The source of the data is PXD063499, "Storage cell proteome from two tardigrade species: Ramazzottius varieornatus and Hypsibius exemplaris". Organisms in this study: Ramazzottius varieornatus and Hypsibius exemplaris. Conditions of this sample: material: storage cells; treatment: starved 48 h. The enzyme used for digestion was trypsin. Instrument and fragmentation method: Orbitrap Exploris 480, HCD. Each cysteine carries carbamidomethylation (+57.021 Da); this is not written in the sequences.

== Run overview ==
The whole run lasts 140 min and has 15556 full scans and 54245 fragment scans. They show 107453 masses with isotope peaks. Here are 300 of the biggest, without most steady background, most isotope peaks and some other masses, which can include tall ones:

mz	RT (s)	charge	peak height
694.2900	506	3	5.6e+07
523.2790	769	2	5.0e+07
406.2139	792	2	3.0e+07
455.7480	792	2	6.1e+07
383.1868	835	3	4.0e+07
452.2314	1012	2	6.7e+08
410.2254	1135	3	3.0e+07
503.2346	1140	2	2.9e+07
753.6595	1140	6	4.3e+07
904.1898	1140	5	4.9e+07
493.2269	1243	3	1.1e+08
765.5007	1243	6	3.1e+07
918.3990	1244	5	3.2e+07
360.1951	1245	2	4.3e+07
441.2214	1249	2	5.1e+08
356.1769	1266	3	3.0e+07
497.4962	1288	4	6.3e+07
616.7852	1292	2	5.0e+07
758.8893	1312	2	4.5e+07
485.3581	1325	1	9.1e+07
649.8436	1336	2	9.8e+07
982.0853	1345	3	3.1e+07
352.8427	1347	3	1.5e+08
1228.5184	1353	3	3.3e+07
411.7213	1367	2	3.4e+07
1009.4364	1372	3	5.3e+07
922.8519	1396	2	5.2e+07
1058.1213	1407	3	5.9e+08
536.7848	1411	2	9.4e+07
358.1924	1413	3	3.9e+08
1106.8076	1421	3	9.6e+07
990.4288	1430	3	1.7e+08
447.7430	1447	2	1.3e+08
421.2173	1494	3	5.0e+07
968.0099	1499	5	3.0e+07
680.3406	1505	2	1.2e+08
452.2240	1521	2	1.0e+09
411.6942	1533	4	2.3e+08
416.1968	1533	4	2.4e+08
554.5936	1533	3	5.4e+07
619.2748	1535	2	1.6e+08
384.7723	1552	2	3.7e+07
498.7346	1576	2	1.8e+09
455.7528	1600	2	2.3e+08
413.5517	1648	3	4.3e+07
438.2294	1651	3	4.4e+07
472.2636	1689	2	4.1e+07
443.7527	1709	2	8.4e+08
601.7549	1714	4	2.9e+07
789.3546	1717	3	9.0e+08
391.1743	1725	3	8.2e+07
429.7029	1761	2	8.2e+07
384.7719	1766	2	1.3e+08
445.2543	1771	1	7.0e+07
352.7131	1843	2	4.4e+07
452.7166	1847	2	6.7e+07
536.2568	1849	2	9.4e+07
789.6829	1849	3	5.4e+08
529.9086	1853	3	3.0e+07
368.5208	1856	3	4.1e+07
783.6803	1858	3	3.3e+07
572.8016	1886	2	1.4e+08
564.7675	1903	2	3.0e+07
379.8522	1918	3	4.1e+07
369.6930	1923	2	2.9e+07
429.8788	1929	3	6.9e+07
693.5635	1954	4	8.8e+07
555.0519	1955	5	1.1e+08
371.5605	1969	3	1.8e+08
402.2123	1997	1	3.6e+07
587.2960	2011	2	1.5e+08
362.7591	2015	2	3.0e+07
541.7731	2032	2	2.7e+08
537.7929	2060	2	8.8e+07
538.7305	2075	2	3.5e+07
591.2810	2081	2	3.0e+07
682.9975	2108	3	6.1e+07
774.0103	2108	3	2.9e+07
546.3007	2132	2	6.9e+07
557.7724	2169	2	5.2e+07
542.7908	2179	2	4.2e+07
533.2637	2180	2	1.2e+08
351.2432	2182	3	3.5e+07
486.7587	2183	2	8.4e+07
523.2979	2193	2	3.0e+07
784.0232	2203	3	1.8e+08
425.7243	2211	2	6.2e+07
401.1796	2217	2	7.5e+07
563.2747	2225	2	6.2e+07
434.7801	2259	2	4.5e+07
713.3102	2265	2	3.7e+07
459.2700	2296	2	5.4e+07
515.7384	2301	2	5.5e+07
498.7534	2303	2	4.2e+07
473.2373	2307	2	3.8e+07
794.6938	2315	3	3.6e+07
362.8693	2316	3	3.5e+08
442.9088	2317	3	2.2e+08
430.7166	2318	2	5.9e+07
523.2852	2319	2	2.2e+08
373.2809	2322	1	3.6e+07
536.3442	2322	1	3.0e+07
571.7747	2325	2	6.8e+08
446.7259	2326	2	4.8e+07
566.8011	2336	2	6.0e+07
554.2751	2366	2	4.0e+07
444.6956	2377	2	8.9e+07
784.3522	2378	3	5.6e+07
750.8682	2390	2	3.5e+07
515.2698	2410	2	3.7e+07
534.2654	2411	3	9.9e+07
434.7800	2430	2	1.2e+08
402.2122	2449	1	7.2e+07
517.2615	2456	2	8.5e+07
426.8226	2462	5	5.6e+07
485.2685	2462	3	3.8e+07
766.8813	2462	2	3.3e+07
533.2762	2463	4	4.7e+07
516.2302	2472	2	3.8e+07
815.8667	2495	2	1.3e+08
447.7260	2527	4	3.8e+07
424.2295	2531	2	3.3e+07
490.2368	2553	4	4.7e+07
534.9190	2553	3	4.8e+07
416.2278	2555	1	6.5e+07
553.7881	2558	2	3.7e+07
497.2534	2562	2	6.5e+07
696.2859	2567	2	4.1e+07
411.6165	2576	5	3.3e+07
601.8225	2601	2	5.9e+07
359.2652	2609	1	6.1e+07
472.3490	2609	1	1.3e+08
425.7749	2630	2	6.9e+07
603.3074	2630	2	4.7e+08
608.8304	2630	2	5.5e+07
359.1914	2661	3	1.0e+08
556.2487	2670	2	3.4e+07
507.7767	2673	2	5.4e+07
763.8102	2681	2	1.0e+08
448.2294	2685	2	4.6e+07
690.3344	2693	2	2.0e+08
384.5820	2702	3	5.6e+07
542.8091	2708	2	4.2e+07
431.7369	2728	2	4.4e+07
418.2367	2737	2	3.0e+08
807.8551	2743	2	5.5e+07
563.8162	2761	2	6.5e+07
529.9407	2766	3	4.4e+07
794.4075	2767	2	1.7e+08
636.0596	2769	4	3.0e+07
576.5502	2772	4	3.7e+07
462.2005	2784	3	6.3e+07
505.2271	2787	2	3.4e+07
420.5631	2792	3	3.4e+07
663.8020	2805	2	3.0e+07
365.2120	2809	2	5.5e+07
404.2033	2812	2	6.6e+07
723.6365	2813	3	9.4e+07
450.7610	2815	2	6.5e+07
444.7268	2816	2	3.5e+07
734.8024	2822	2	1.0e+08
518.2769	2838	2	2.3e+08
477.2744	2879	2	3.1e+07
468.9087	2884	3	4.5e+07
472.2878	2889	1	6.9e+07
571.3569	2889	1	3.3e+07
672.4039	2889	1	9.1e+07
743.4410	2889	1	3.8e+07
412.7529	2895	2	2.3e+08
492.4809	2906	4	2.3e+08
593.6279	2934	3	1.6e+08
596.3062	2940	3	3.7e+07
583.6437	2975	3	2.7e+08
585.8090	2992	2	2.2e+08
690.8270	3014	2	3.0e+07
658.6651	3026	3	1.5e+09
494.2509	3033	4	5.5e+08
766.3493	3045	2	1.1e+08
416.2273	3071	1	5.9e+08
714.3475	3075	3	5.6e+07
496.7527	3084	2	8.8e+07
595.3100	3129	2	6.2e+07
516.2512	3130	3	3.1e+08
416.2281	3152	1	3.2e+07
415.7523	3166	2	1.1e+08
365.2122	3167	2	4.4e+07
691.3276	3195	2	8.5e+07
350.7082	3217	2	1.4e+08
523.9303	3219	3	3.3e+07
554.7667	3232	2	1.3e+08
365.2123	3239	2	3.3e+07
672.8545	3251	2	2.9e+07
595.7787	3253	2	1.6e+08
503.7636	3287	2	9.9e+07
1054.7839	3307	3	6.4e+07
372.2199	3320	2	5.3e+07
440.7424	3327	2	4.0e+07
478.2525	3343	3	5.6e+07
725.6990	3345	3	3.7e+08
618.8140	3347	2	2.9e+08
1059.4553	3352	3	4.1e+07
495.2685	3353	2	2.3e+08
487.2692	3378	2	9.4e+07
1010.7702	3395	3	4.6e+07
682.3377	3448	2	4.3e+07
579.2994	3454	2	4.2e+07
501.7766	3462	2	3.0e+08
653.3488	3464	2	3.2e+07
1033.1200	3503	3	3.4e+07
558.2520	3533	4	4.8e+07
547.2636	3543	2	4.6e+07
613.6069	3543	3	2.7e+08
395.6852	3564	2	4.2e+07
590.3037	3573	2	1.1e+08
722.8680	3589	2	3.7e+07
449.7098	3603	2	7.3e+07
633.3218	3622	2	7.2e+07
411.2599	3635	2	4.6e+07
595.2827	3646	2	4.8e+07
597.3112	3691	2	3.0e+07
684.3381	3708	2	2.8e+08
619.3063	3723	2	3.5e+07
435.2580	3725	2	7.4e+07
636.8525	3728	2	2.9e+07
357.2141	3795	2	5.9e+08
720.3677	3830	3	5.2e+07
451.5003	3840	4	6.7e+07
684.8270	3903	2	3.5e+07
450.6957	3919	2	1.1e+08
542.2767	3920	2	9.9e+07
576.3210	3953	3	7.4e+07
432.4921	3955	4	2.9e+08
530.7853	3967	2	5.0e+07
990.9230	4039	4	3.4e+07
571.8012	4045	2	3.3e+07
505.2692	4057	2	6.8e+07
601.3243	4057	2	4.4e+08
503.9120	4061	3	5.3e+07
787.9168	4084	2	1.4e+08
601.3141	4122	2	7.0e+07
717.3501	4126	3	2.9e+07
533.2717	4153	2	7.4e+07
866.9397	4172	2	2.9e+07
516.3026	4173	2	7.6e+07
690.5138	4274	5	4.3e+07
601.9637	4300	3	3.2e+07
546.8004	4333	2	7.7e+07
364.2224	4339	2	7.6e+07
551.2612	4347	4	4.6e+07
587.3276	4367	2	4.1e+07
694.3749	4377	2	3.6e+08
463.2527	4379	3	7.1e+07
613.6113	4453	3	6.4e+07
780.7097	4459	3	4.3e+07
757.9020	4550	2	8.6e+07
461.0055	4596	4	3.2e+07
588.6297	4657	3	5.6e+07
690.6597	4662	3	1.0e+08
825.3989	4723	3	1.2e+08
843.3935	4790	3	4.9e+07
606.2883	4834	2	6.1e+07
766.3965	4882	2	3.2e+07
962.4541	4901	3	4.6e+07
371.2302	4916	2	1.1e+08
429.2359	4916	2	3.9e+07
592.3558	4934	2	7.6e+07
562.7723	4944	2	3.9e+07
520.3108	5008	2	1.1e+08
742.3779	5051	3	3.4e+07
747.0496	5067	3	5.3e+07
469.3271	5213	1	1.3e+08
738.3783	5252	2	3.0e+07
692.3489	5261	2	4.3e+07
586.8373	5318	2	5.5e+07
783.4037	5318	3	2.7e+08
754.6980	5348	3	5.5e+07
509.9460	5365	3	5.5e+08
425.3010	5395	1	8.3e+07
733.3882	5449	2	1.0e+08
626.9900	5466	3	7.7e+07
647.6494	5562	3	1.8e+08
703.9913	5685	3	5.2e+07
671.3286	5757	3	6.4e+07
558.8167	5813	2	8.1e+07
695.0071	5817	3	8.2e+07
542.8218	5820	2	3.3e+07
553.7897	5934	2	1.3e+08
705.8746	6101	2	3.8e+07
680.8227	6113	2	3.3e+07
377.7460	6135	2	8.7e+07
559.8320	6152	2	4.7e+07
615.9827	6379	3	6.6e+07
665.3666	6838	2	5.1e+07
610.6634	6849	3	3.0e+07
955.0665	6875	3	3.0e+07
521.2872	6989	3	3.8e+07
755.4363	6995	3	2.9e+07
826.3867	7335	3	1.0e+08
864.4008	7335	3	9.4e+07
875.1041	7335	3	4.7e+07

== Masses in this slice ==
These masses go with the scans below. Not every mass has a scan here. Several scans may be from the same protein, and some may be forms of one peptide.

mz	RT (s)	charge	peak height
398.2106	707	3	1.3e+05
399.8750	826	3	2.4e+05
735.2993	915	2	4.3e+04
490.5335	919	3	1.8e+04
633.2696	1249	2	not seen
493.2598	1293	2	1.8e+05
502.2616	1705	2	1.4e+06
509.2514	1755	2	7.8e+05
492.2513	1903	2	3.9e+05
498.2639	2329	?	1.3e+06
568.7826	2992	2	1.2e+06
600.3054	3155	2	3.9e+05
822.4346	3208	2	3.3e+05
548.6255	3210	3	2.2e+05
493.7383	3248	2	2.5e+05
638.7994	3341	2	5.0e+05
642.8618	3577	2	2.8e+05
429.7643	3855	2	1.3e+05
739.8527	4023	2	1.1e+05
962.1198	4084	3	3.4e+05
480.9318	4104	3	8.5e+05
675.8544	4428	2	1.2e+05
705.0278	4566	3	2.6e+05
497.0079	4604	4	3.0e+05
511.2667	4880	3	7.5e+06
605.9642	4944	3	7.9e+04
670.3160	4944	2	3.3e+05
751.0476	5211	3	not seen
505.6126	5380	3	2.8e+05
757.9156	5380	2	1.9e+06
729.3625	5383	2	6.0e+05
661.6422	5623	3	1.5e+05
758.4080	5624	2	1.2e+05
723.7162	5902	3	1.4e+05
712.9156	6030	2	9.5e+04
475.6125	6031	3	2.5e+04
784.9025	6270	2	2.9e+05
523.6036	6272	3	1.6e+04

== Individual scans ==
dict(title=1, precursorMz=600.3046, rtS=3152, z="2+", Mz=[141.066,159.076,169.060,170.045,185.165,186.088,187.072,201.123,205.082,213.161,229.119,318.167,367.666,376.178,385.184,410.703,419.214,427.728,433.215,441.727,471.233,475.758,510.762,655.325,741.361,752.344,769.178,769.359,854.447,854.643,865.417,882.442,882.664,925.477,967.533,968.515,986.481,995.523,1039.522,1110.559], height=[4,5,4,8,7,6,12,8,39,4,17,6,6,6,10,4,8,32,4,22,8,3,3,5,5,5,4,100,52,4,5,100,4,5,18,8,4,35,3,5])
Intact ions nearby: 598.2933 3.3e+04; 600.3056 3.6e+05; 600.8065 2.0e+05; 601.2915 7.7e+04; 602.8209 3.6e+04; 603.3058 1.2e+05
Rank 1: ANERPSNILDA
Conf.: almost certain
From: Uncharacterized protein (RvY_06024-1, A0A1D1V5Y7)
Annotation: 882.442 b8; 769.359 b7; 854.447 a8; 205.082 y2; 995.523 b9; 441.727 b8++; 967.533 a9; 229.119 internal-LD; 187.072 y2-H2O; 385.184 b7++; 471.233 b4; 201.123 internal-LD-CO; 318.167 y3; 186.088 b2; 376.178 b7-H2O++; 1110.559 b10; 655.325 b6; 865.417 b8-NH3; 741.361 a7; 433.215 b8-NH3++; 169.060 b2-NH3

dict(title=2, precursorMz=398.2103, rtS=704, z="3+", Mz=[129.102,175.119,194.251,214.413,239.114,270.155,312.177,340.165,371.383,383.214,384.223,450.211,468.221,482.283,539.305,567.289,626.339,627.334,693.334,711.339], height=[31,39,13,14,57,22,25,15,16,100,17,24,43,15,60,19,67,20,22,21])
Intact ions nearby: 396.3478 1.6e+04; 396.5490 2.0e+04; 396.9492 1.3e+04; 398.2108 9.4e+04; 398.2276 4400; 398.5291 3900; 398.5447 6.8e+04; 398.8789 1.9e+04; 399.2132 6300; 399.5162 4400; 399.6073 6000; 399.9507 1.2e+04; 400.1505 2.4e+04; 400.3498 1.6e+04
Rank 1: THTQVSGVAHR
Conf.: almost certain
From: Propionyl-CoA carboxylase beta chain, mitochondrial (RvY_14905-1, A0A1D1VXV0)
Annotation: 383.214 y3; 626.339 y6; 539.305 y5; 239.114 b2; 468.221 b4; 175.119 y1; 312.177 y2; 450.211 b4-H2O; 693.334 b7-H2O; 270.155 y5++; 711.339 b7; 567.289 b5; 482.283 y4; 340.165 b3

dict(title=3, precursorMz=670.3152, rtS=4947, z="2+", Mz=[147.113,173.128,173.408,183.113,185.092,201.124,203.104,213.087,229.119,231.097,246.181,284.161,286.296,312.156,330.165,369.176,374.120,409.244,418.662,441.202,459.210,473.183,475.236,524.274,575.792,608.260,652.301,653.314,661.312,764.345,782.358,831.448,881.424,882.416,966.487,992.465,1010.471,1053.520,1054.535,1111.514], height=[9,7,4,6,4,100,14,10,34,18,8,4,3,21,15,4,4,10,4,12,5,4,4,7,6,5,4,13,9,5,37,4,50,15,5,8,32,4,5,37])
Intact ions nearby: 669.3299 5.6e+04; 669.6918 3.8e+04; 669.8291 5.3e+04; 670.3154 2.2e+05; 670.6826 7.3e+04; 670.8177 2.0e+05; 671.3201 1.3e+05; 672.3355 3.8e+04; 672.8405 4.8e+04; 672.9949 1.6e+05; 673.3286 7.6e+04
Rank 1: DLTEVEEDYVK
Conf.: almost certain
From: Propionyl-CoA carboxylase beta chain, mitochondrial (RvY_14905-1, A0A1D1VXV0)
Annotation: 201.124 a2; 881.424 y7; 782.358 y6; 1111.514 y9; 229.119 b2; 1010.471 y8; 312.156 b3-H2O; 231.097 internal-TE; 330.165 b3; 203.104 internal-TE-CO; 653.314 y5; 441.202 b4-H2O; 213.087 internal-TE-H2O; 409.244 y3; 147.113 y1; 661.312 precursor-H2O++; 992.465 y8-H2O; 246.181 y2; 524.274 y4; 764.345 y6-H2O; 459.210 b4; 374.120 internal-EED

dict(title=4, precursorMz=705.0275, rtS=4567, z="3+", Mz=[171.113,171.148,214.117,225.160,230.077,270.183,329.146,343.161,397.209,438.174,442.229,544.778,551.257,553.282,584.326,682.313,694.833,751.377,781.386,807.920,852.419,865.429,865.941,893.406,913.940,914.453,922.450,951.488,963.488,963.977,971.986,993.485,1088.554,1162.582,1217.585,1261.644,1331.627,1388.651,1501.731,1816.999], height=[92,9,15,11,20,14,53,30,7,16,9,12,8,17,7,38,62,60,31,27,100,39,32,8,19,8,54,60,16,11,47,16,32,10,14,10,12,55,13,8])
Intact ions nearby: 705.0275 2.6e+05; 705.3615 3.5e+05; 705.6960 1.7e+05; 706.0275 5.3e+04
Rank 1: AVVNDLIGNEHVAVESYRQ
Conf.: almost certain
From: Uncharacterized protein (RvY_16600-1, A0A1D1W5E6)
Annotation: 852.419 y7; 171.113 b2; 694.833 y12++; 751.377 y13++; 951.488 y8; 1388.651 y12; 922.450 y16++; 329.146 internal-VND; 971.986 y17++; 865.429 y15++; 682.313 y5; 1088.554 y9; 781.386 y6; 343.161 internal-NDL; 807.920 y14++; 230.077 internal-ND; 913.940 y16-NH3++; 553.282 y4; 963.488 y17-NH3++; 438.174 internal-GNEH; 214.117 internal-VN; 270.183 b3; 1217.585 y10; 1501.731 y13; 1331.627 y11; 544.778 y9++; 1261.644 b12; 1162.582 b11; 442.229 internal-VNDL

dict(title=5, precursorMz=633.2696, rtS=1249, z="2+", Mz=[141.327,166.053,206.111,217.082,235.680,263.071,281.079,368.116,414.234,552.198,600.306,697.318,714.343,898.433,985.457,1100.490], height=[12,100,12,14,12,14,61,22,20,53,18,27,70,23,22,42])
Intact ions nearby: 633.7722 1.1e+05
Rank 1: KGEVGENPSSDM(+15.99)
Conf.: almost certain
From: LIM zinc-binding domain-containing protein (RvY_14221, A0A1D1VSJ4)
Annotation: 166.053 y1; 714.343 b7; 281.079 y2; 552.198 y5; 1100.490 b11; 697.318 b7-NH3; 898.433 b9; 368.116 y3; 985.457 b10; 414.234 b4; 600.306 b6; 263.071 y2-H2O; 217.082 y2-CH4SO

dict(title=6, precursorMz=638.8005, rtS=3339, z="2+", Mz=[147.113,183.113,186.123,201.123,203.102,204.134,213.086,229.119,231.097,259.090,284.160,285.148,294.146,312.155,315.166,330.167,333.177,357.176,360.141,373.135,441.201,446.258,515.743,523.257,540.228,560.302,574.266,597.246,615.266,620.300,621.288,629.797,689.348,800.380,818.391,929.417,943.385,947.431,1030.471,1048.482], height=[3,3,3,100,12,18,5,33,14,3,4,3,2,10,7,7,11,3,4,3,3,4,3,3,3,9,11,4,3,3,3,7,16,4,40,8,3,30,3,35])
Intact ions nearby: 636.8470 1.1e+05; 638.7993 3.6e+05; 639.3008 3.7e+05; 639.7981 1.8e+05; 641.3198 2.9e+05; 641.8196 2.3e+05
Rank 1: DLTEEENLEGK
Conf.: almost certain
From: ATP-dependent DNA helicase (RvY_01466-1, A0A1D1UHA2)
Annotation: 201.123 a2; 818.391 y7; 1048.482 y9; 229.119 b2; 947.431 y8; 204.134 y2; 689.348 y6; 231.097 internal-TE; 203.102 internal-TE-CO; 333.177 y3; 312.155 b3-H2O; 560.302 y5; 929.417 y8-H2O; 315.166 y3-H2O; 330.167 b3; 629.797 precursor-H2O++; 213.086 internal-TE-H2O; 800.380 y7-H2O; 446.258 y4; 360.141 internal-TEE; 147.113 y1; 357.176 internal-ENL; 515.743 y9-H2O++; 1030.471 y9-H2O; 441.201 b4-H2O; 186.123 y2-H2O; 373.135 internal-EEN

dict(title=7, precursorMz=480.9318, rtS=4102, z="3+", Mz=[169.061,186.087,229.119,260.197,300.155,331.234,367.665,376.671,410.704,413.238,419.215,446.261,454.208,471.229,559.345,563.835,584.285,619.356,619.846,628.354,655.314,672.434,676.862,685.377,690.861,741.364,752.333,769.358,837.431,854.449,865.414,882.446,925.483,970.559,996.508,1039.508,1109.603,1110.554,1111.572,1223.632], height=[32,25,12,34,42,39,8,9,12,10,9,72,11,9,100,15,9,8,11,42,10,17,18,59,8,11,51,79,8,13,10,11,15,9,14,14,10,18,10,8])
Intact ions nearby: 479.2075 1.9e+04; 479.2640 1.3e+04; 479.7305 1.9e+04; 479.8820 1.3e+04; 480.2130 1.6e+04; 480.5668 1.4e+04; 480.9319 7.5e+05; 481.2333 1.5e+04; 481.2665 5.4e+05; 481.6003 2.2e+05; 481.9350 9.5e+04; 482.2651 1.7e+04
Relative to scan 1, this peptide measures about 241.18 Da heavier. Shared peaks include scan 1's b2, b4, b6, b7, b8 and b10. Moved by the same mass: that scan's y2 to 446.261 (y4 here), y3 to 559.345 (y5 here).
Rank 1: ANERPSNILDALK
Conf.: almost certain
From: Uncharacterized protein (RvY_06024-1, A0A1D1V5Y7)
Annotation: 559.345 y5; 769.358 b7; 446.261 y4; 685.377 y12++; 752.333 b7-NH3; 628.354 y11++; 300.155 internal-LDA; 331.234 y3; 260.197 y2; 169.061 b2-NH3; 186.087 b2; 676.862 y12-NH3++; 1110.554 b10; 672.434 y6; 563.835 y10++; 854.449 a8; 229.119 internal-LD; 454.208 b4-NH3; 619.846 y11-NH3++; 882.446 b8; 741.364 a7; 865.414 b8-NH3; 413.238 internal-ILDA; 655.314 b6; 970.559 y9; 376.671 b7-NH3++; 471.229 b4

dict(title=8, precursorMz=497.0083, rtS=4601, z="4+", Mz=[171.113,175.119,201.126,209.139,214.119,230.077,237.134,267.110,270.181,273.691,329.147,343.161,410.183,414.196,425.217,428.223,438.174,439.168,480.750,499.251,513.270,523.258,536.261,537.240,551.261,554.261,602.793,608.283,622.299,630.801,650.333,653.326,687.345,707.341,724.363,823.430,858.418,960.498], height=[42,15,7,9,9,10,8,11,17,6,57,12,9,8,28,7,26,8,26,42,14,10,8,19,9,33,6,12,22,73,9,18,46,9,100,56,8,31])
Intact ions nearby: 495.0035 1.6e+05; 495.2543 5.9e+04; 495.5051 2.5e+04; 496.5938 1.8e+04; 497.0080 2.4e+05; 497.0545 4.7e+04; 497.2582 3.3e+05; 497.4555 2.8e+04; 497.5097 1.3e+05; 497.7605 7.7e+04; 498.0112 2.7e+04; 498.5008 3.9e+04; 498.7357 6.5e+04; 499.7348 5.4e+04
Relative to scan 4, the neutral mass is about 128.06 Da lighter. The peaks in common include scan 4's b2 and b3. Moved by the same mass: that scan's y4 to 425.217 (y3 here), y5 to 554.261 (y4 here), y6 to 653.326 (y5 here), y7 to 724.363 (y6 here), y8 to 823.430 (y7 here).
Rank 1: AVVNDLIGNEHVAVESYR
Conf.: almost certain
From: Uncharacterized protein (RvY_16600-1, A0A1D1W5E6)
Annotation: 724.363 y6; 630.801 y11++; 329.147 internal-VND; 823.430 y7; 687.345 y12++; 499.251 b5; 171.113 b2; 554.261 y4; 960.498 y8; 425.217 y3; 480.750 y8++; 438.174 internal-GNEH; 653.326 y5; 270.181 b3; 175.119 y1; 343.161 internal-NDL; 267.110 internal-EH; 230.077 internal-ND; 214.119 internal-VN; 707.341 y6-NH3; 209.139 internal-HV-CO; 414.196 internal-IGNE; 858.418 y15++; 536.261 y9-H2O++; 237.134 internal-HV

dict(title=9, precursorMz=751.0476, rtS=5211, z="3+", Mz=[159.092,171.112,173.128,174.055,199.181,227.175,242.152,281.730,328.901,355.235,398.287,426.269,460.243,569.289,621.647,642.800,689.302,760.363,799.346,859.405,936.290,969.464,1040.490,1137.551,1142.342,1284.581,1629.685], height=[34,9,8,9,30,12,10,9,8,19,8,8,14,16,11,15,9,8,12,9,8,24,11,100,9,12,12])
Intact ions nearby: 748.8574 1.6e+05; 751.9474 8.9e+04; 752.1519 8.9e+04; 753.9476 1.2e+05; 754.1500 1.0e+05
Rank 1: LLQALEADIM(+15.99)PAGLEEQEHK
Conf.: highly likely
From: Uncharacterized protein (RvY_18944-1, A0A1D1W7M7)
Annotation: 1137.551 y10; 199.181 a2; 969.464 y8; 355.235 b3; 569.289 y10++; 642.800 y11++; 227.175 b2; 799.346 y6; 1284.581 y11; 1040.490 y9; 171.112 internal-GL; 426.269 b4

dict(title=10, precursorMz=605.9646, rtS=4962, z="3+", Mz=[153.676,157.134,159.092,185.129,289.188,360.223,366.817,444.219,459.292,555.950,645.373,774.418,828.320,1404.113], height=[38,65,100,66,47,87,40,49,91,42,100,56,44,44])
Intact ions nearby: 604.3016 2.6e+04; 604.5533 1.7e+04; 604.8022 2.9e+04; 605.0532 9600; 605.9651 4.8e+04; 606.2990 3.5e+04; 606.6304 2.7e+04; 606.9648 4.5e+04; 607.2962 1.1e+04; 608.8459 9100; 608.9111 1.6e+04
Rank 1: LAEELENDQEWVAAAK
Conf.: highly likely
From: COP9 signalosome complex subunit 4 (RvY_14055-1, A0A1D1VRQ5)
Annotation: 645.373 y6; 159.092 immonium W; 459.292 y5; 360.223 y4; 185.129 b2; 157.134 a2; 774.418 y7; 289.188 y3

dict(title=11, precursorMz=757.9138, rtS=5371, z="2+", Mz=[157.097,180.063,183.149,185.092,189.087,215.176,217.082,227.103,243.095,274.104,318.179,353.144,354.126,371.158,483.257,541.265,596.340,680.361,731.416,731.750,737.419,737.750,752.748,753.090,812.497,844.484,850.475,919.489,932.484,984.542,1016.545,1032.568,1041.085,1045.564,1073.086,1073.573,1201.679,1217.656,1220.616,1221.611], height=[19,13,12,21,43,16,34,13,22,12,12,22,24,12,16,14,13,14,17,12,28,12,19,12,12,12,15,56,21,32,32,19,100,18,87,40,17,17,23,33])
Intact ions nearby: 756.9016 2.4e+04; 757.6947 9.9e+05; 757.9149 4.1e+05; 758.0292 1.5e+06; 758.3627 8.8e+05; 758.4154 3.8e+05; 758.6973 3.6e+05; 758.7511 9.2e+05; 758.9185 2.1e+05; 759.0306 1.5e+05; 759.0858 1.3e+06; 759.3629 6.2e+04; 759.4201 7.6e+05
Rank 1: SPLGQLPYIEVNGK
Conf.: highly likely
From: glutathione transferase (RvY_10040-1, A0A1D1VJ81)
Annotation: 919.489 y8; 185.092 b2; 157.097 a2; 1032.568 y9; 1217.656 y11; 483.257 b5; 596.340 b6; 318.179 y3

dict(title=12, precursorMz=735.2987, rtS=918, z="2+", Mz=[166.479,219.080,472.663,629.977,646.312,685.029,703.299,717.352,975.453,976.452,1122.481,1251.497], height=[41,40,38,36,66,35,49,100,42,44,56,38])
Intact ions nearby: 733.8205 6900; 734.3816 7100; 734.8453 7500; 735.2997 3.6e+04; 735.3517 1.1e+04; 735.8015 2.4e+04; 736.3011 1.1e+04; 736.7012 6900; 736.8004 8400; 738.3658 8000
Rank 1: AM(+15.99)EM(+15.99)EEAGANEQK
Conf.: highly likely
From: Uncharacterized protein (RvY_18944-1, A0A1D1W7M7)
Annotation: 717.352 y7; 646.312 y6; 1122.481 y10; 703.299 precursor-CH4SO++; 976.452 y9 isotope; 975.453 y9; 219.080 b2; 1251.497 y11

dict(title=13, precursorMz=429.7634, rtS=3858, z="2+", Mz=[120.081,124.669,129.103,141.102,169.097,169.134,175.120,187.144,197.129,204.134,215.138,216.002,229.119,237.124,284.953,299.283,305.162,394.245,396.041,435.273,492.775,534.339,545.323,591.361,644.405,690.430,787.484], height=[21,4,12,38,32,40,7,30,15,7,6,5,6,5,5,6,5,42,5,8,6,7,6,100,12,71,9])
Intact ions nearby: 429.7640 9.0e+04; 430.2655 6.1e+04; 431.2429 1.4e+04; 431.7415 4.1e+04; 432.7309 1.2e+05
Rank 1: APVGVIFR
Conf.: almost certain
From: Uncharacterized protein (RvY_03101-1, A0A1D1UWF3)
Annotation: 591.361 y5; 690.430 y6; 394.245 y7++; 169.134 internal-PV-CO; 141.102 a2; 169.097 b2; 120.081 immonium F; 197.129 internal-PV; 787.484 y7; 435.273 y3; 534.339 y4; 175.120 y1; 305.162 y2-NH3

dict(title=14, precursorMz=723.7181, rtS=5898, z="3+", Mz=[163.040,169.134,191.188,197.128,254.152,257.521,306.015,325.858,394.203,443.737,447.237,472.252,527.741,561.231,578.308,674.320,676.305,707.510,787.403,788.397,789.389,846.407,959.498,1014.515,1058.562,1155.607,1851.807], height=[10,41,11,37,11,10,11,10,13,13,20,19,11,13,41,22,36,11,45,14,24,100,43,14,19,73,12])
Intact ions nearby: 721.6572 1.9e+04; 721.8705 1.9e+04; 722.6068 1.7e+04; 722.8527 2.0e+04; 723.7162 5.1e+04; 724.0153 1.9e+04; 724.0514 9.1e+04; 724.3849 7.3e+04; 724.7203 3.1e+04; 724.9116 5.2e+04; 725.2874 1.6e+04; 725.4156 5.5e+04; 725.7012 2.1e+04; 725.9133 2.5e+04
Rank 1: VM(+15.99)DQALLVGAPVIGLNDSGGAR
Conf.: highly likely
From: Propionyl-CoA carboxylase beta chain, mitochondrial (RvY_14905-1, A0A1D1VXV0)
Annotation: 846.407 y9; 1155.607 y12; 787.403 b7; 959.498 y10; 169.134 internal-PV-CO; 578.308 y12++; 197.128 internal-PV; 676.305 y7; 789.389 y8; 674.320 b6; 447.237 y5; 1058.562 y11; 1014.515 b10; 561.231 b5

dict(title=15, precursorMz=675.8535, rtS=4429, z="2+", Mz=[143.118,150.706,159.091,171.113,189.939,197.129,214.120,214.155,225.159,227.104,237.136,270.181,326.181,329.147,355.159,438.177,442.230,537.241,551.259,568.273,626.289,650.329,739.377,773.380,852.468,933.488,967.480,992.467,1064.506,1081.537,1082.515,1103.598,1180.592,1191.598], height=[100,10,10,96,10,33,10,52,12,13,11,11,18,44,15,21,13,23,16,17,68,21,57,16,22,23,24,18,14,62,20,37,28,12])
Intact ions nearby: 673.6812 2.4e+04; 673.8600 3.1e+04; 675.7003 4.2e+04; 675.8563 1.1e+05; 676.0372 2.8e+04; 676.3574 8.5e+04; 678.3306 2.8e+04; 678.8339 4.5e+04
Against scan 8, this peptide measures about 634.31 Da lighter. Recurring here: scan 8's b2 and b3. Moved by the same mass: that scan's y8 to 326.181 (y3 here).
Rank 1: AVVNDLIGNEHVA
Conf.: almost certain
From: Uncharacterized protein (RvY_16600-1, A0A1D1W5E6)
Annotation: 143.118 a2; 171.113 b2; 626.289 y6; 1081.537 y10; 739.377 y7; 329.147 internal-VND; 1180.592 y11; 967.480 y9; 852.468 y8; 326.181 y3; 551.259 y5-H2O; 1064.506 y10-NH3; 442.230 internal-VNDL; 237.136 internal-HV; 270.181 b3; 214.120 internal-VN

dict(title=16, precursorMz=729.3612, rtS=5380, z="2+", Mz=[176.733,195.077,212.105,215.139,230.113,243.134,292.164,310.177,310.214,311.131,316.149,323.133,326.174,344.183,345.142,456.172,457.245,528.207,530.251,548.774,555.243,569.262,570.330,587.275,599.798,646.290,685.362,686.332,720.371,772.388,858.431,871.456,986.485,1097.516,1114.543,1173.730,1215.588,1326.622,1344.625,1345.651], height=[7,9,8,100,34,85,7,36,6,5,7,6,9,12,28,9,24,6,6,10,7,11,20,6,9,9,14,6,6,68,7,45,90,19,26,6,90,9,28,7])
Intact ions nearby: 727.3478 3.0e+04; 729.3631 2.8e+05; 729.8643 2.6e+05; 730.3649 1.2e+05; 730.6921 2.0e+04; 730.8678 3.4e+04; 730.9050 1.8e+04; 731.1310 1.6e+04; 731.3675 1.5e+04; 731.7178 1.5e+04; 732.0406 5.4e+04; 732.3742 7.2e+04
Rank 1: IETQDVSDLFYK
Conf.: almost certain
From: Proteasome subunit beta (RvY_15016-1, A0A1D1VUT2)
Annotation: 215.139 a2; 1215.588 y10; 986.485 y8; 243.134 b2; 772.388 y6; 871.456 y7; 310.177 y2; 230.113 internal-TQ; 1344.625 y11; 345.142 internal-TQD; 1114.543 y9; 457.245 y3; 570.330 y4; 1097.516 y9-NH3; 685.362 y5; 344.183 b3; 569.262 b5-H2O; 548.774 y9-H2O++; 1326.622 y11-H2O; 326.174 b3-H2O; 212.105 internal-TQ-H2O; 292.164 y2-H2O; 316.149 internal-SDL; 686.332 b6; 587.275 b5

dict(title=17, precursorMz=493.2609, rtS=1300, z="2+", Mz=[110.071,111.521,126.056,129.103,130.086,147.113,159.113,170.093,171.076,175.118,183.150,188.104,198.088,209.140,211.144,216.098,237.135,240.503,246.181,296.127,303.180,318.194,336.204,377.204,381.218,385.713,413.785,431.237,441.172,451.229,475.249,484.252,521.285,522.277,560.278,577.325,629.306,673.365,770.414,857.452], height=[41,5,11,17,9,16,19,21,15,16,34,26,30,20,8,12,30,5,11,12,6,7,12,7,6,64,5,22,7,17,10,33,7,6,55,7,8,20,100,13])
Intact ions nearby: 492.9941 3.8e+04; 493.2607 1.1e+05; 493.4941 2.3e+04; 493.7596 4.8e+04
Rank 1: QSPIEQQR
Conf.: highly likely
From: LIM zinc-binding domain-containing protein (RvY_14221, A0A1D1VSJ4)
Annotation: 770.414 y6; 385.713 y6++; 560.278 y4; 183.150 internal-PI-CO; 484.252 precursor-H2O++; 198.088 b2-H2O; 188.104 a2; 431.237 y3; 673.365 y5; 175.118 y1; 857.452 y7; 216.098 b2; 296.127 b3-NH3; 211.144 internal-PI; 377.204 y6-NH3++; 303.180 y2

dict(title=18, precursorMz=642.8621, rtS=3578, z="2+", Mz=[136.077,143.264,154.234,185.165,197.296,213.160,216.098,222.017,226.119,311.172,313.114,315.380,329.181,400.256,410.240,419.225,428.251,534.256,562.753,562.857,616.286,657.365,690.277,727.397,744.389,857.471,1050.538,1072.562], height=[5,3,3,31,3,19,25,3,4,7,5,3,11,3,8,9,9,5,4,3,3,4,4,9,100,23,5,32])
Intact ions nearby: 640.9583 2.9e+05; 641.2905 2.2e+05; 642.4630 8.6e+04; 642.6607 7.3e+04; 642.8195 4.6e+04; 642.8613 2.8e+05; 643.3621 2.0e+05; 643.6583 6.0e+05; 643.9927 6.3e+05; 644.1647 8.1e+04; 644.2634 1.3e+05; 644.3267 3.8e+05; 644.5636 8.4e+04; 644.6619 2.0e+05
Rank 1: VLSQIPLDSGQK
Conf.: highly likely
From: COP9 signalosome complex subunit 4 (RvY_14055-1, A0A1D1VRQ5)
Annotation: 744.389 y7; 1072.562 y10; 185.165 a2; 216.098 internal-SQ; 857.471 y8; 213.160 b2; 329.181 internal-LSQ; 428.251 b4; 419.225 y4; 410.240 b4-H2O; 311.172 internal-LSQ-H2O; 534.256 y5; 400.256 a4

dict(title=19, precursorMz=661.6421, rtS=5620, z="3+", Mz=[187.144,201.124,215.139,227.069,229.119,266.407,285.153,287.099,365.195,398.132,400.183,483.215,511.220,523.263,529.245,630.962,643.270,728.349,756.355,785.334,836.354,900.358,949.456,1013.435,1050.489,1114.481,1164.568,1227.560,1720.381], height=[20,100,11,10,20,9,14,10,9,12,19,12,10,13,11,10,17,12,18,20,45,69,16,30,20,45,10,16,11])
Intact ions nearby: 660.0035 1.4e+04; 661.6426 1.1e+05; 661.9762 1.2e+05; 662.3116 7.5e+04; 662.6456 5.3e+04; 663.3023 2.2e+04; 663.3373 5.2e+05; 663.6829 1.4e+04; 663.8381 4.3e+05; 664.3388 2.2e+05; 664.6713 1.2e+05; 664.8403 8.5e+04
Rank 1: DIQDGGGIITLDDM(+15.99)ANYR
Conf.: highly likely
From: Gamma-glutamyltransferase (RvY_12507-1, A0A1D1VM15)
Annotation: 201.124 a2; 900.358 y7; 1114.481 y9; 836.354 y7-CH4SO; 1013.435 y8; 229.119 b2; 187.144 internal-IT-CO; 785.334 y6; 1050.489 y9-CH4SO; 756.355 b8; 643.270 b7; 1227.560 y10; 523.263 y4; 215.139 internal-IT; 511.220 b5-H2O; 287.099 internal-DGGG

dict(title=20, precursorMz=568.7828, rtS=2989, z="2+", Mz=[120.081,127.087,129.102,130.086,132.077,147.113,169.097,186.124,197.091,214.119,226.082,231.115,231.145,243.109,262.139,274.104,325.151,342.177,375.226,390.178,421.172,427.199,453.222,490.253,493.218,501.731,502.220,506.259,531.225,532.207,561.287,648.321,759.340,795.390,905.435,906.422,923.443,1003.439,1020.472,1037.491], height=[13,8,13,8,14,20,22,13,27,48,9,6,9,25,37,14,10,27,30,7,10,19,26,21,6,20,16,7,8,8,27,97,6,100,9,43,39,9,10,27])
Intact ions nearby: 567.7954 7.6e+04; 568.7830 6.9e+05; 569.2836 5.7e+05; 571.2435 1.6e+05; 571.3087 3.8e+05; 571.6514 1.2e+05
Rank 1: VNQFSADIDK
Conf.: almost certain
From: Uncharacterized protein (RvY_13635-1, A0A1D1VTS7)
Annotation: 795.390 y7; 648.321 y6; 214.119 b2; 906.422 y8-NH3; 923.443 y8; 262.139 y2; 375.226 y3; 1037.491 y9; 561.287 y5; 197.091 b2-NH3; 342.177 b3; 453.222 y8-H2O++; 243.109 internal-NQ; 490.253 y4; 147.113 y1; 274.104 internal-SAD; 129.102 y1-H2O; 120.081 immonium F; 186.124 a2; 1020.472 y9-NH3; 421.172 internal-FSAD; 325.151 b3-NH3; 905.435 y8-H2O; 130.086 y1-NH3; 390.178 internal-NQF

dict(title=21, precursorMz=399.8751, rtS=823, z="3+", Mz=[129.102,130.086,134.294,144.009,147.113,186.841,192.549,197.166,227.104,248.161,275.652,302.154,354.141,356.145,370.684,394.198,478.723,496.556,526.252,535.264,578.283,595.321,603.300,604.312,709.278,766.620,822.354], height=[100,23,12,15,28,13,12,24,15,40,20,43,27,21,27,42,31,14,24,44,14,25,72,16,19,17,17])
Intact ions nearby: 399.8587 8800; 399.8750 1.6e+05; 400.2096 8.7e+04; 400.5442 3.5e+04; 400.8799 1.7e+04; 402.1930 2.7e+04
Rank 1: KLTDHPEETK
Conf.: almost certain
From: ATP-dependent DNA helicase (RvY_01466-1, A0A1D1UHA2)
Annotation: 129.102 y1-H2O; 603.300 y5; 535.264 y9++; 302.154 y5++; 394.198 precursor-NH3+++; 248.161 y2; 478.723 y8++; 147.113 y1; 354.141 internal-TDH; 370.684 y6++; 595.321 b5; 526.252 b9++; 130.086 y1-NH3; 356.145 internal-PEE; 227.104 internal-PE

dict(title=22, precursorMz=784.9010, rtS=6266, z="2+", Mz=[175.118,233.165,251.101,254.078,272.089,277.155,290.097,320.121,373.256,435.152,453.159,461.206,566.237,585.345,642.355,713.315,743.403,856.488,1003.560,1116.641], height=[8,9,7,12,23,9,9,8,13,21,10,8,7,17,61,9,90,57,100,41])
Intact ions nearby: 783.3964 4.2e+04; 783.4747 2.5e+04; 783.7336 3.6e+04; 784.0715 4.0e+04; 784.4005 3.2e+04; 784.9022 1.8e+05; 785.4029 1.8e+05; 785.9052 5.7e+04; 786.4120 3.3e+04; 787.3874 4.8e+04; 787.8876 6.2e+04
Rank 1: DSSYLFITGPDVVR
Conf.: almost certain
From: Propionyl-CoA carboxylase beta chain, mitochondrial (RvY_14905-1, A0A1D1VXV0)
Annotation: 1003.560 y9; 743.403 y7; 642.355 y6; 856.488 y8; 1116.641 y10; 272.089 b3-H2O; 435.152 b4-H2O; 585.345 y5; 373.256 y3; 453.159 b4; 290.097 b3; 713.315 b6; 277.155 internal-YL; 175.118 y1; 566.237 b5; 251.101 internal-SY

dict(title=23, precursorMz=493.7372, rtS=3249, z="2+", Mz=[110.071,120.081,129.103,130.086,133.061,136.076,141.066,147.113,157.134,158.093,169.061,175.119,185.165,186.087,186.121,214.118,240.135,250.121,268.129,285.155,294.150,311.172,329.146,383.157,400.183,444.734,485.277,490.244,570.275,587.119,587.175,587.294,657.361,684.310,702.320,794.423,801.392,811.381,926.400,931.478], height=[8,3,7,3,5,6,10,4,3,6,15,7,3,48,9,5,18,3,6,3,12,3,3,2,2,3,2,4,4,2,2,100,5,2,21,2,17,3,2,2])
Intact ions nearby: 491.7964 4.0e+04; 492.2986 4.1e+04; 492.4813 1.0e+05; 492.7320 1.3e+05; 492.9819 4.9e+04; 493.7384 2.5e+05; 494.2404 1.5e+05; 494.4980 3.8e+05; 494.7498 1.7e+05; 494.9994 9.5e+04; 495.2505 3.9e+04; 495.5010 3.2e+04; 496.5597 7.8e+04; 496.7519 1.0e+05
Rank 1: ANVDPWER
Conf.: almost certain
From: Propionyl-CoA carboxylase beta chain, mitochondrial (RvY_14905-1, A0A1D1VXV0)
Annotation: 587.294 y4; 186.087 b2; 702.320 y5; 801.392 y6; 169.061 b2-NH3; 294.150 y4++; 175.119 y1; 158.093 a2; 268.129 b3-NH3; 214.118 internal-NV; 490.244 y3; 285.155 b3; 329.146 internal-NVD; 383.157 b4-NH3; 684.310 y5-H2O; 400.183 b4

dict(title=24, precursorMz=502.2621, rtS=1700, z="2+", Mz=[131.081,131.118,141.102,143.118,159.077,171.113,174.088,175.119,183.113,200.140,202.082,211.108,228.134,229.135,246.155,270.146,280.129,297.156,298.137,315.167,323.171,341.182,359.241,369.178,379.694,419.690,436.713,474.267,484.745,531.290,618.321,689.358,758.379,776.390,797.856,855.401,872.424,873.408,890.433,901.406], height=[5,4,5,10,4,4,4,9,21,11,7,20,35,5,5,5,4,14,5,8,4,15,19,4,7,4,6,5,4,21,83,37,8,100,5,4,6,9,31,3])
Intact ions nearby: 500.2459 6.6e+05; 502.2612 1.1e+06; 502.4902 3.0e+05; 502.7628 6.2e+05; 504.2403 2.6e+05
Rank 1: LNSASGDIAR
Conf.: almost certain
From: ATP synthase F(1) complex subunit delta, mitochondrial (RvY_05591-1, A0A1D1V4K5)
Annotation: 776.390 y8; 618.321 y6; 689.358 y7; 228.134 b2; 890.433 y9; 531.290 y5; 211.108 b2-NH3; 359.241 y3; 297.156 b3-H2O; 200.140 a2; 175.119 y1; 873.408 y9-NH3; 315.167 b3; 202.082 internal-NS; 379.694 y8-H2O++; 436.713 y9-H2O++; 872.424 y9-H2O; 474.267 y4; 246.155 y2; 298.137 b3-NH3; 131.081 internal-SA-CO; 159.077 internal-SA; 174.088 internal-NS-CO; 369.178 b4-NH3

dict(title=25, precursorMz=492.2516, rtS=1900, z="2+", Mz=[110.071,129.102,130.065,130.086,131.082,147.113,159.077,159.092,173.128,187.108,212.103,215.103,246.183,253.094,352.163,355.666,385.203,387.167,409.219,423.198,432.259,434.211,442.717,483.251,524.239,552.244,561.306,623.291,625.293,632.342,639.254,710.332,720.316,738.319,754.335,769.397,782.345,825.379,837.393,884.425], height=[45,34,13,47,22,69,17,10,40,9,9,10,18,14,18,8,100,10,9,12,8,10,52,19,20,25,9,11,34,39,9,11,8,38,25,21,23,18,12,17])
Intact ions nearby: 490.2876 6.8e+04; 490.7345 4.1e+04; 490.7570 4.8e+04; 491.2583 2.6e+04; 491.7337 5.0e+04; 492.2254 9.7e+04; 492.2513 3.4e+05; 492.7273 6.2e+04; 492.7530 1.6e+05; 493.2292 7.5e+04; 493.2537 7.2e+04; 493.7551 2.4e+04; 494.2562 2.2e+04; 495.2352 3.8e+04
Rank 1: VDHAEWVK
Conf.: almost certain
From: glutathione transferase (RvY_10040-1, A0A1D1VJ81)
Annotation: 385.203 y6++; 147.113 y1; 442.717 y7++; 130.086 y1-NH3; 110.071 immonium H; 632.342 y5; 738.319 b6; 129.102 y1-H2O; 552.244 b5; 769.397 y6; 483.251 precursor-H2O++; 352.163 b3; 246.183 y2; 884.425 y7; 253.094 internal-DH; 837.393 b7; 423.198 b4; 387.167 internal-AEW; 434.211 y7-NH3++; 215.103 b2; 159.092 immonium W; 561.306 y4; 212.103 b4++; 187.108 a2; 432.259 y3; 720.316 b6-H2O

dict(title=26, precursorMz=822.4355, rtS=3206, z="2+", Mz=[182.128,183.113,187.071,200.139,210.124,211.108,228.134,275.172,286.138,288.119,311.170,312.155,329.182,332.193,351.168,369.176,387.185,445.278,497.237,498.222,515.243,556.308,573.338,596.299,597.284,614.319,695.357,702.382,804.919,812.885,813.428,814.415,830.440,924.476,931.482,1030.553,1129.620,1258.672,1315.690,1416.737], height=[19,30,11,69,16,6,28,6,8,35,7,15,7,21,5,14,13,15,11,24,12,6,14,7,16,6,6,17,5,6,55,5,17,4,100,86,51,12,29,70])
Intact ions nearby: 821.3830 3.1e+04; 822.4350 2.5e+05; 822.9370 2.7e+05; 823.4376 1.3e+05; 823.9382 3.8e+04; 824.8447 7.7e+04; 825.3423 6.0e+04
Rank 1: QVTGEVVTQEQLGGAK
Conf.: almost certain
From: Propionyl-CoA carboxylase beta chain, mitochondrial (RvY_14905-1, A0A1D1VXV0)
Annotation: 931.482 y9; 1030.553 y10; 1416.737 y14; 200.139 a2; 813.428 precursor-H2O++; 1129.620 y11; 288.119 internal-TGE; 1315.690 y13; 228.134 b2; 498.222 b5-NH3; 332.193 y4; 702.382 y7; 830.440 y8; 597.284 b6-NH3; 210.124 b2-H2O; 445.278 y5; 312.155 b3-NH3; 369.176 b4-NH3; 573.338 y6; 1258.672 y12; 515.243 b5; 187.071 internal-GE; 497.237 b5-H2O; 286.138 internal-GEV; 311.170 b3-H2O; 596.299 b6-H2O; 329.182 b3; 211.108 b2-NH3; 556.308 y6-NH3; 275.172 y3; 614.319 b6; 924.476 b9-H2O

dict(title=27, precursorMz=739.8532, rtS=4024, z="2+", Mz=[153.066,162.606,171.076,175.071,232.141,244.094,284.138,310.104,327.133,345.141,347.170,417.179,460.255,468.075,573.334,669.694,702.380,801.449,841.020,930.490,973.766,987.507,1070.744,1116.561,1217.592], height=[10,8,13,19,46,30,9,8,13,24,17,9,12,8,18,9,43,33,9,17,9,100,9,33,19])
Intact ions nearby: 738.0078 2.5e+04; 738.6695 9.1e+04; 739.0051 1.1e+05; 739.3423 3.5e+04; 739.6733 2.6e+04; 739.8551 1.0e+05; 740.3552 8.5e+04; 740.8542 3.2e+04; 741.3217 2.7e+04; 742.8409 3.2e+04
Rank 1: SSSTEGEVELLDGR
Conf.: almost certain
From: Uncharacterized protein (RvY_18944-1, A0A1D1W7M7)
Annotation: 987.507 y9; 232.141 y2; 702.380 y6; 1116.561 y10; 801.449 y7; 244.094 b3-H2O; 345.141 b4-H2O; 175.071 b2; 1217.592 y11; 573.334 y5; 347.170 y3; 930.490 y8; 460.255 y4

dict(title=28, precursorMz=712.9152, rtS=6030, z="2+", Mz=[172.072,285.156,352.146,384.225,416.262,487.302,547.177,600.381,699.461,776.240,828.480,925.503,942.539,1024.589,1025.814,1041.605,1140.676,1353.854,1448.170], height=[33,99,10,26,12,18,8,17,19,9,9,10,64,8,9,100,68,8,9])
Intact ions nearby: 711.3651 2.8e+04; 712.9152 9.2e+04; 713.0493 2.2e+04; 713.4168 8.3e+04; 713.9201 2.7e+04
Rank 1: NGLVVNEVLAGALR
Conf.: almost certain
From: Gamma-glutamyltransferase (RvY_12507-1, A0A1D1VM15)
Annotation: 1041.605 y10; 285.156 b3; 1140.676 y11; 942.539 y9; 172.072 b2; 384.225 b4; 699.461 y7; 487.302 y5; 600.381 y6; 416.262 y4; 925.503 y9-NH3; 1024.589 y10-NH3

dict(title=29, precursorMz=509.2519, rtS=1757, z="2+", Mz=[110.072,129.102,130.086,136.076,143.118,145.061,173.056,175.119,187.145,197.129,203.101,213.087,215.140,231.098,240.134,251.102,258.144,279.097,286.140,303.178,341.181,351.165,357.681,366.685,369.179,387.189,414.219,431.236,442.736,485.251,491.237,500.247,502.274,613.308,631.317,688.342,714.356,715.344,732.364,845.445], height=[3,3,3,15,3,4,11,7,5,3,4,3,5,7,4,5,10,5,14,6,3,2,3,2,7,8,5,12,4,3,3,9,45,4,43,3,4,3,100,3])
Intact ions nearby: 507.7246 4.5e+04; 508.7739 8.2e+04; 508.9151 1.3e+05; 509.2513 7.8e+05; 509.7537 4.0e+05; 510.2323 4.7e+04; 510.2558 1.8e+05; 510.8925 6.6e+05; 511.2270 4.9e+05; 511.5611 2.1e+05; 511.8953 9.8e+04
Rank 1: DGLTEAQQR
Conf.: almost certain
From: ATP synthase F(1) complex subunit delta, mitochondrial (RvY_05591-1, A0A1D1V4K5)
Annotation: 732.364 y6; 502.274 y4; 631.317 y5; 286.140 b3; 431.236 y3; 173.056 b2; 258.144 a3; 500.247 precursor-H2O++; 387.189 b4; 231.098 internal-TE; 175.119 y1; 369.179 b4-H2O; 303.178 y2; 215.140 internal-LT; 187.145 internal-LT-CO; 414.219 y7-H2O++; 714.356 y6-H2O; 145.061 a2; 442.736 y8-H2O++; 613.308 y5-H2O; 203.101 internal-TE-CO; 715.344 y6-NH3; 197.129 internal-LT-H2O; 845.445 y7; 485.251 y4-NH3; 357.681 y6-H2O++; 213.087 internal-TE-H2O; 366.685 y6++

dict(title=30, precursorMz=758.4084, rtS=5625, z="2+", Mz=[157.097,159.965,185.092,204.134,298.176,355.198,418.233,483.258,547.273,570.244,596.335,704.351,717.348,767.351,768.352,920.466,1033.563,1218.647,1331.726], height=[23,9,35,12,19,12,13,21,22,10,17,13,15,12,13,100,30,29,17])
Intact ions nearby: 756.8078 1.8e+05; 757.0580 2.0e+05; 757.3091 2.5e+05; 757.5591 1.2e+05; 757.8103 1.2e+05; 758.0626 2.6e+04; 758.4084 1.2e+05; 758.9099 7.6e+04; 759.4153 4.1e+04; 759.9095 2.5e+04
Against scan 11, this peptide measures about 0.99 Da heavier. Recurring here: that scan's b2, b5 and b6. Shifted by that mass: scan 11's y8 to 920.466, y9 to 1033.563, y11 to 1218.647.
Rank 1: SPLGQLPYIEVN(+0.98)GK
Conf.: almost certain
From: glutathione transferase (RvY_10040-1, A0A1D1VJ81)
Annotation: 920.466 y8; 185.092 b2; 1033.563 y9; 1218.647 y11; 157.097 a2; 547.273 y5; 483.258 b5; 298.176 b3; 1331.726 y12; 596.335 b6; 717.348 internal-PYIEVN(+0.98); 418.233 y4; 204.134 y2; 355.198 b4

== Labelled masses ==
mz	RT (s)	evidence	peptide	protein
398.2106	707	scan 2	THTQVSGVAHR	Propionyl-CoA carboxylase beta chain, mitochondrial (A0A1D1VXV0)
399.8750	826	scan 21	KLTDHPEETK	ATP-dependent DNA helicase (A0A1D1UHA2)
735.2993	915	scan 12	AM(+15.99)EM(+15.99)EEAGANEQK	Uncharacterized protein (A0A1D1W7M7)
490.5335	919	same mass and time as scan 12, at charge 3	AM(+15.99)EM(+15.99)EEAGANEQK	Uncharacterized protein (A0A1D1W7M7)
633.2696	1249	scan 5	KGEVGENPSSDM(+15.99)	LIM zinc-binding domain-containing protein (A0A1D1VSJ4)
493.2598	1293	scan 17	QSPIEQQR	LIM zinc-binding domain-containing protein (A0A1D1VSJ4)
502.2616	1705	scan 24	LNSASGDIAR	ATP synthase F(1) complex subunit delta, mitochondrial (A0A1D1V4K5)
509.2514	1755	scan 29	DGLTEAQQR	ATP synthase F(1) complex subunit delta, mitochondrial (A0A1D1V4K5)
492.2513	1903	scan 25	VDHAEWVK	glutathione transferase (A0A1D1VJ81)
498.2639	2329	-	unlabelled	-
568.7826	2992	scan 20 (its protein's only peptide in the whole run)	VNQFSADIDK	Uncharacterized protein (A0A1D1VTS7) (rests on one peptide)
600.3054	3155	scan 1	ANERPSNILDA	Uncharacterized protein (A0A1D1V5Y7)
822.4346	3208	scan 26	QVTGEVVTQEQLGGAK	Propionyl-CoA carboxylase beta chain, mitochondrial (A0A1D1VXV0)
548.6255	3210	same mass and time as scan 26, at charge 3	QVTGEVVTQEQLGGAK	Propionyl-CoA carboxylase beta chain, mitochondrial (A0A1D1VXV0)
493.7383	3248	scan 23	ANVDPWER	Propionyl-CoA carboxylase beta chain, mitochondrial (A0A1D1VXV0)
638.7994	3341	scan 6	DLTEEENLEGK	ATP-dependent DNA helicase (A0A1D1UHA2)
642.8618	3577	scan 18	VLSQIPLDSGQK	COP9 signalosome complex subunit 4 (A0A1D1VRQ5)
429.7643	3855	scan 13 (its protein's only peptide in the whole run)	APVGVIFR	Uncharacterized protein (A0A1D1UWF3) (rests on one peptide)
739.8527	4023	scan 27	SSSTEGEVELLDGR	Uncharacterized protein (A0A1D1W7M7)
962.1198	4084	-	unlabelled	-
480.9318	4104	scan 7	ANERPSNILDALK	Uncharacterized protein (A0A1D1V5Y7)
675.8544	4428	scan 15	AVVNDLIGNEHVA	Uncharacterized protein (A0A1D1W5E6)
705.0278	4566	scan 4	AVVNDLIGNEHVAVESYRQ	Uncharacterized protein (A0A1D1W5E6)
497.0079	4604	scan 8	AVVNDLIGNEHVAVESYR	Uncharacterized protein (A0A1D1W5E6)
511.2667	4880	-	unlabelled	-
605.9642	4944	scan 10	LAEELENDQEWVAAAK	COP9 signalosome complex subunit 4 (A0A1D1VRQ5)
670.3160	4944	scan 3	DLTEVEEDYVK	Propionyl-CoA carboxylase beta chain, mitochondrial (A0A1D1VXV0)
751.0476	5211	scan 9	LLQALEADIM(+15.99)PAGLEEQEHK	Uncharacterized protein (A0A1D1W7M7)
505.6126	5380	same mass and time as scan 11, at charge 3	SPLGQLPYIEVNGK	glutathione transferase (A0A1D1VJ81)
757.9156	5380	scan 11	SPLGQLPYIEVNGK	glutathione transferase (A0A1D1VJ81)
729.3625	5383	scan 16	IETQDVSDLFYK	Proteasome subunit beta (A0A1D1VUT2)
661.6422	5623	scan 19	DIQDGGGIITLDDM(+15.99)ANYR	Gamma-glutamyltransferase (A0A1D1VM15)
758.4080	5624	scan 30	SPLGQLPYIEVN(+0.98)GK	glutathione transferase (A0A1D1VJ81)
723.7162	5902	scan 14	VM(+15.99)DQALLVGAPVIGLNDSGGAR	Propionyl-CoA carboxylase beta chain, mitochondrial (A0A1D1VXV0)
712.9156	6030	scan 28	NGLVVNEVLAGALR	Gamma-glutamyltransferase (A0A1D1VM15)
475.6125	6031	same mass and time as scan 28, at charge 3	NGLVVNEVLAGALR	Gamma-glutamyltransferase (A0A1D1VM15)
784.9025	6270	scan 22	DSSYLFITGPDVVR	Propionyl-CoA carboxylase beta chain, mitochondrial (A0A1D1VXV0)
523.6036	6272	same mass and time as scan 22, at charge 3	DSSYLFITGPDVVR	Propionyl-CoA carboxylase beta chain, mitochondrial (A0A1D1VXV0)

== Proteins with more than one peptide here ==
- Scans 1 and 7: 2 peptides of Uncharacterized protein (RvY_06024-1, A0A1D1V5Y7). These scans cover residues 42-54 of its 63 residues.
- Scans 2, 3, 14, 22, 23 and 26: 6 peptides of Propionyl-CoA carboxylase beta chain, mitochondrial (RvY_14905-1, A0A1D1VXV0). These scans cover residues 155-176, 230-270, 301-308 and 489-499 of its 550 residues.
- Scans 4, 8 and 15: 3 peptides of Uncharacterized protein (RvY_16600-1, A0A1D1W5E6). These scans cover residues 56-74 of its 113 residues.
- Scans 5 and 17: 2 peptides of LIM zinc-binding domain-containing protein (RvY_14221, A0A1D1VSJ4). These scans cover residues 61-68 and 456-467 of its 467 residues.
- Scans 6 and 21: 2 peptides of ATP-dependent DNA helicase (RvY_01466-1, A0A1D1UHA2). These scans cover residues 69-79 and 309-318 of its 526 residues.
- Scans 9, 12 and 27: 3 peptides of Uncharacterized protein (RvY_18944-1, A0A1D1W7M7). These scans cover residues 738-751, 850-869 and 1340-1352 of its 1366 residues.
- Scans 10 and 18: 2 peptides of COP9 signalosome complex subunit 4 (RvY_14055-1, A0A1D1VRQ5). These scans cover residues 111-138 of its 404 residues.
- Scans 11, 25 and 30: 2 peptides of glutathione transferase (RvY_10040-1, A0A1D1VJ81). These scans cover residues 35-42 and 50-63 of its 209 residues.
- Scans 19 and 28: 2 peptides of Gamma-glutamyltransferase (RvY_12507-1, A0A1D1VM15). These scans cover residues 277-290 and 355-372 of its 696 residues.
- Scans 24 and 29: 2 peptides of ATP synthase F(1) complex subunit delta, mitochondrial (RvY_05591-1, A0A1D1V4K5). These scans cover residues 128-146 of its 164 residues.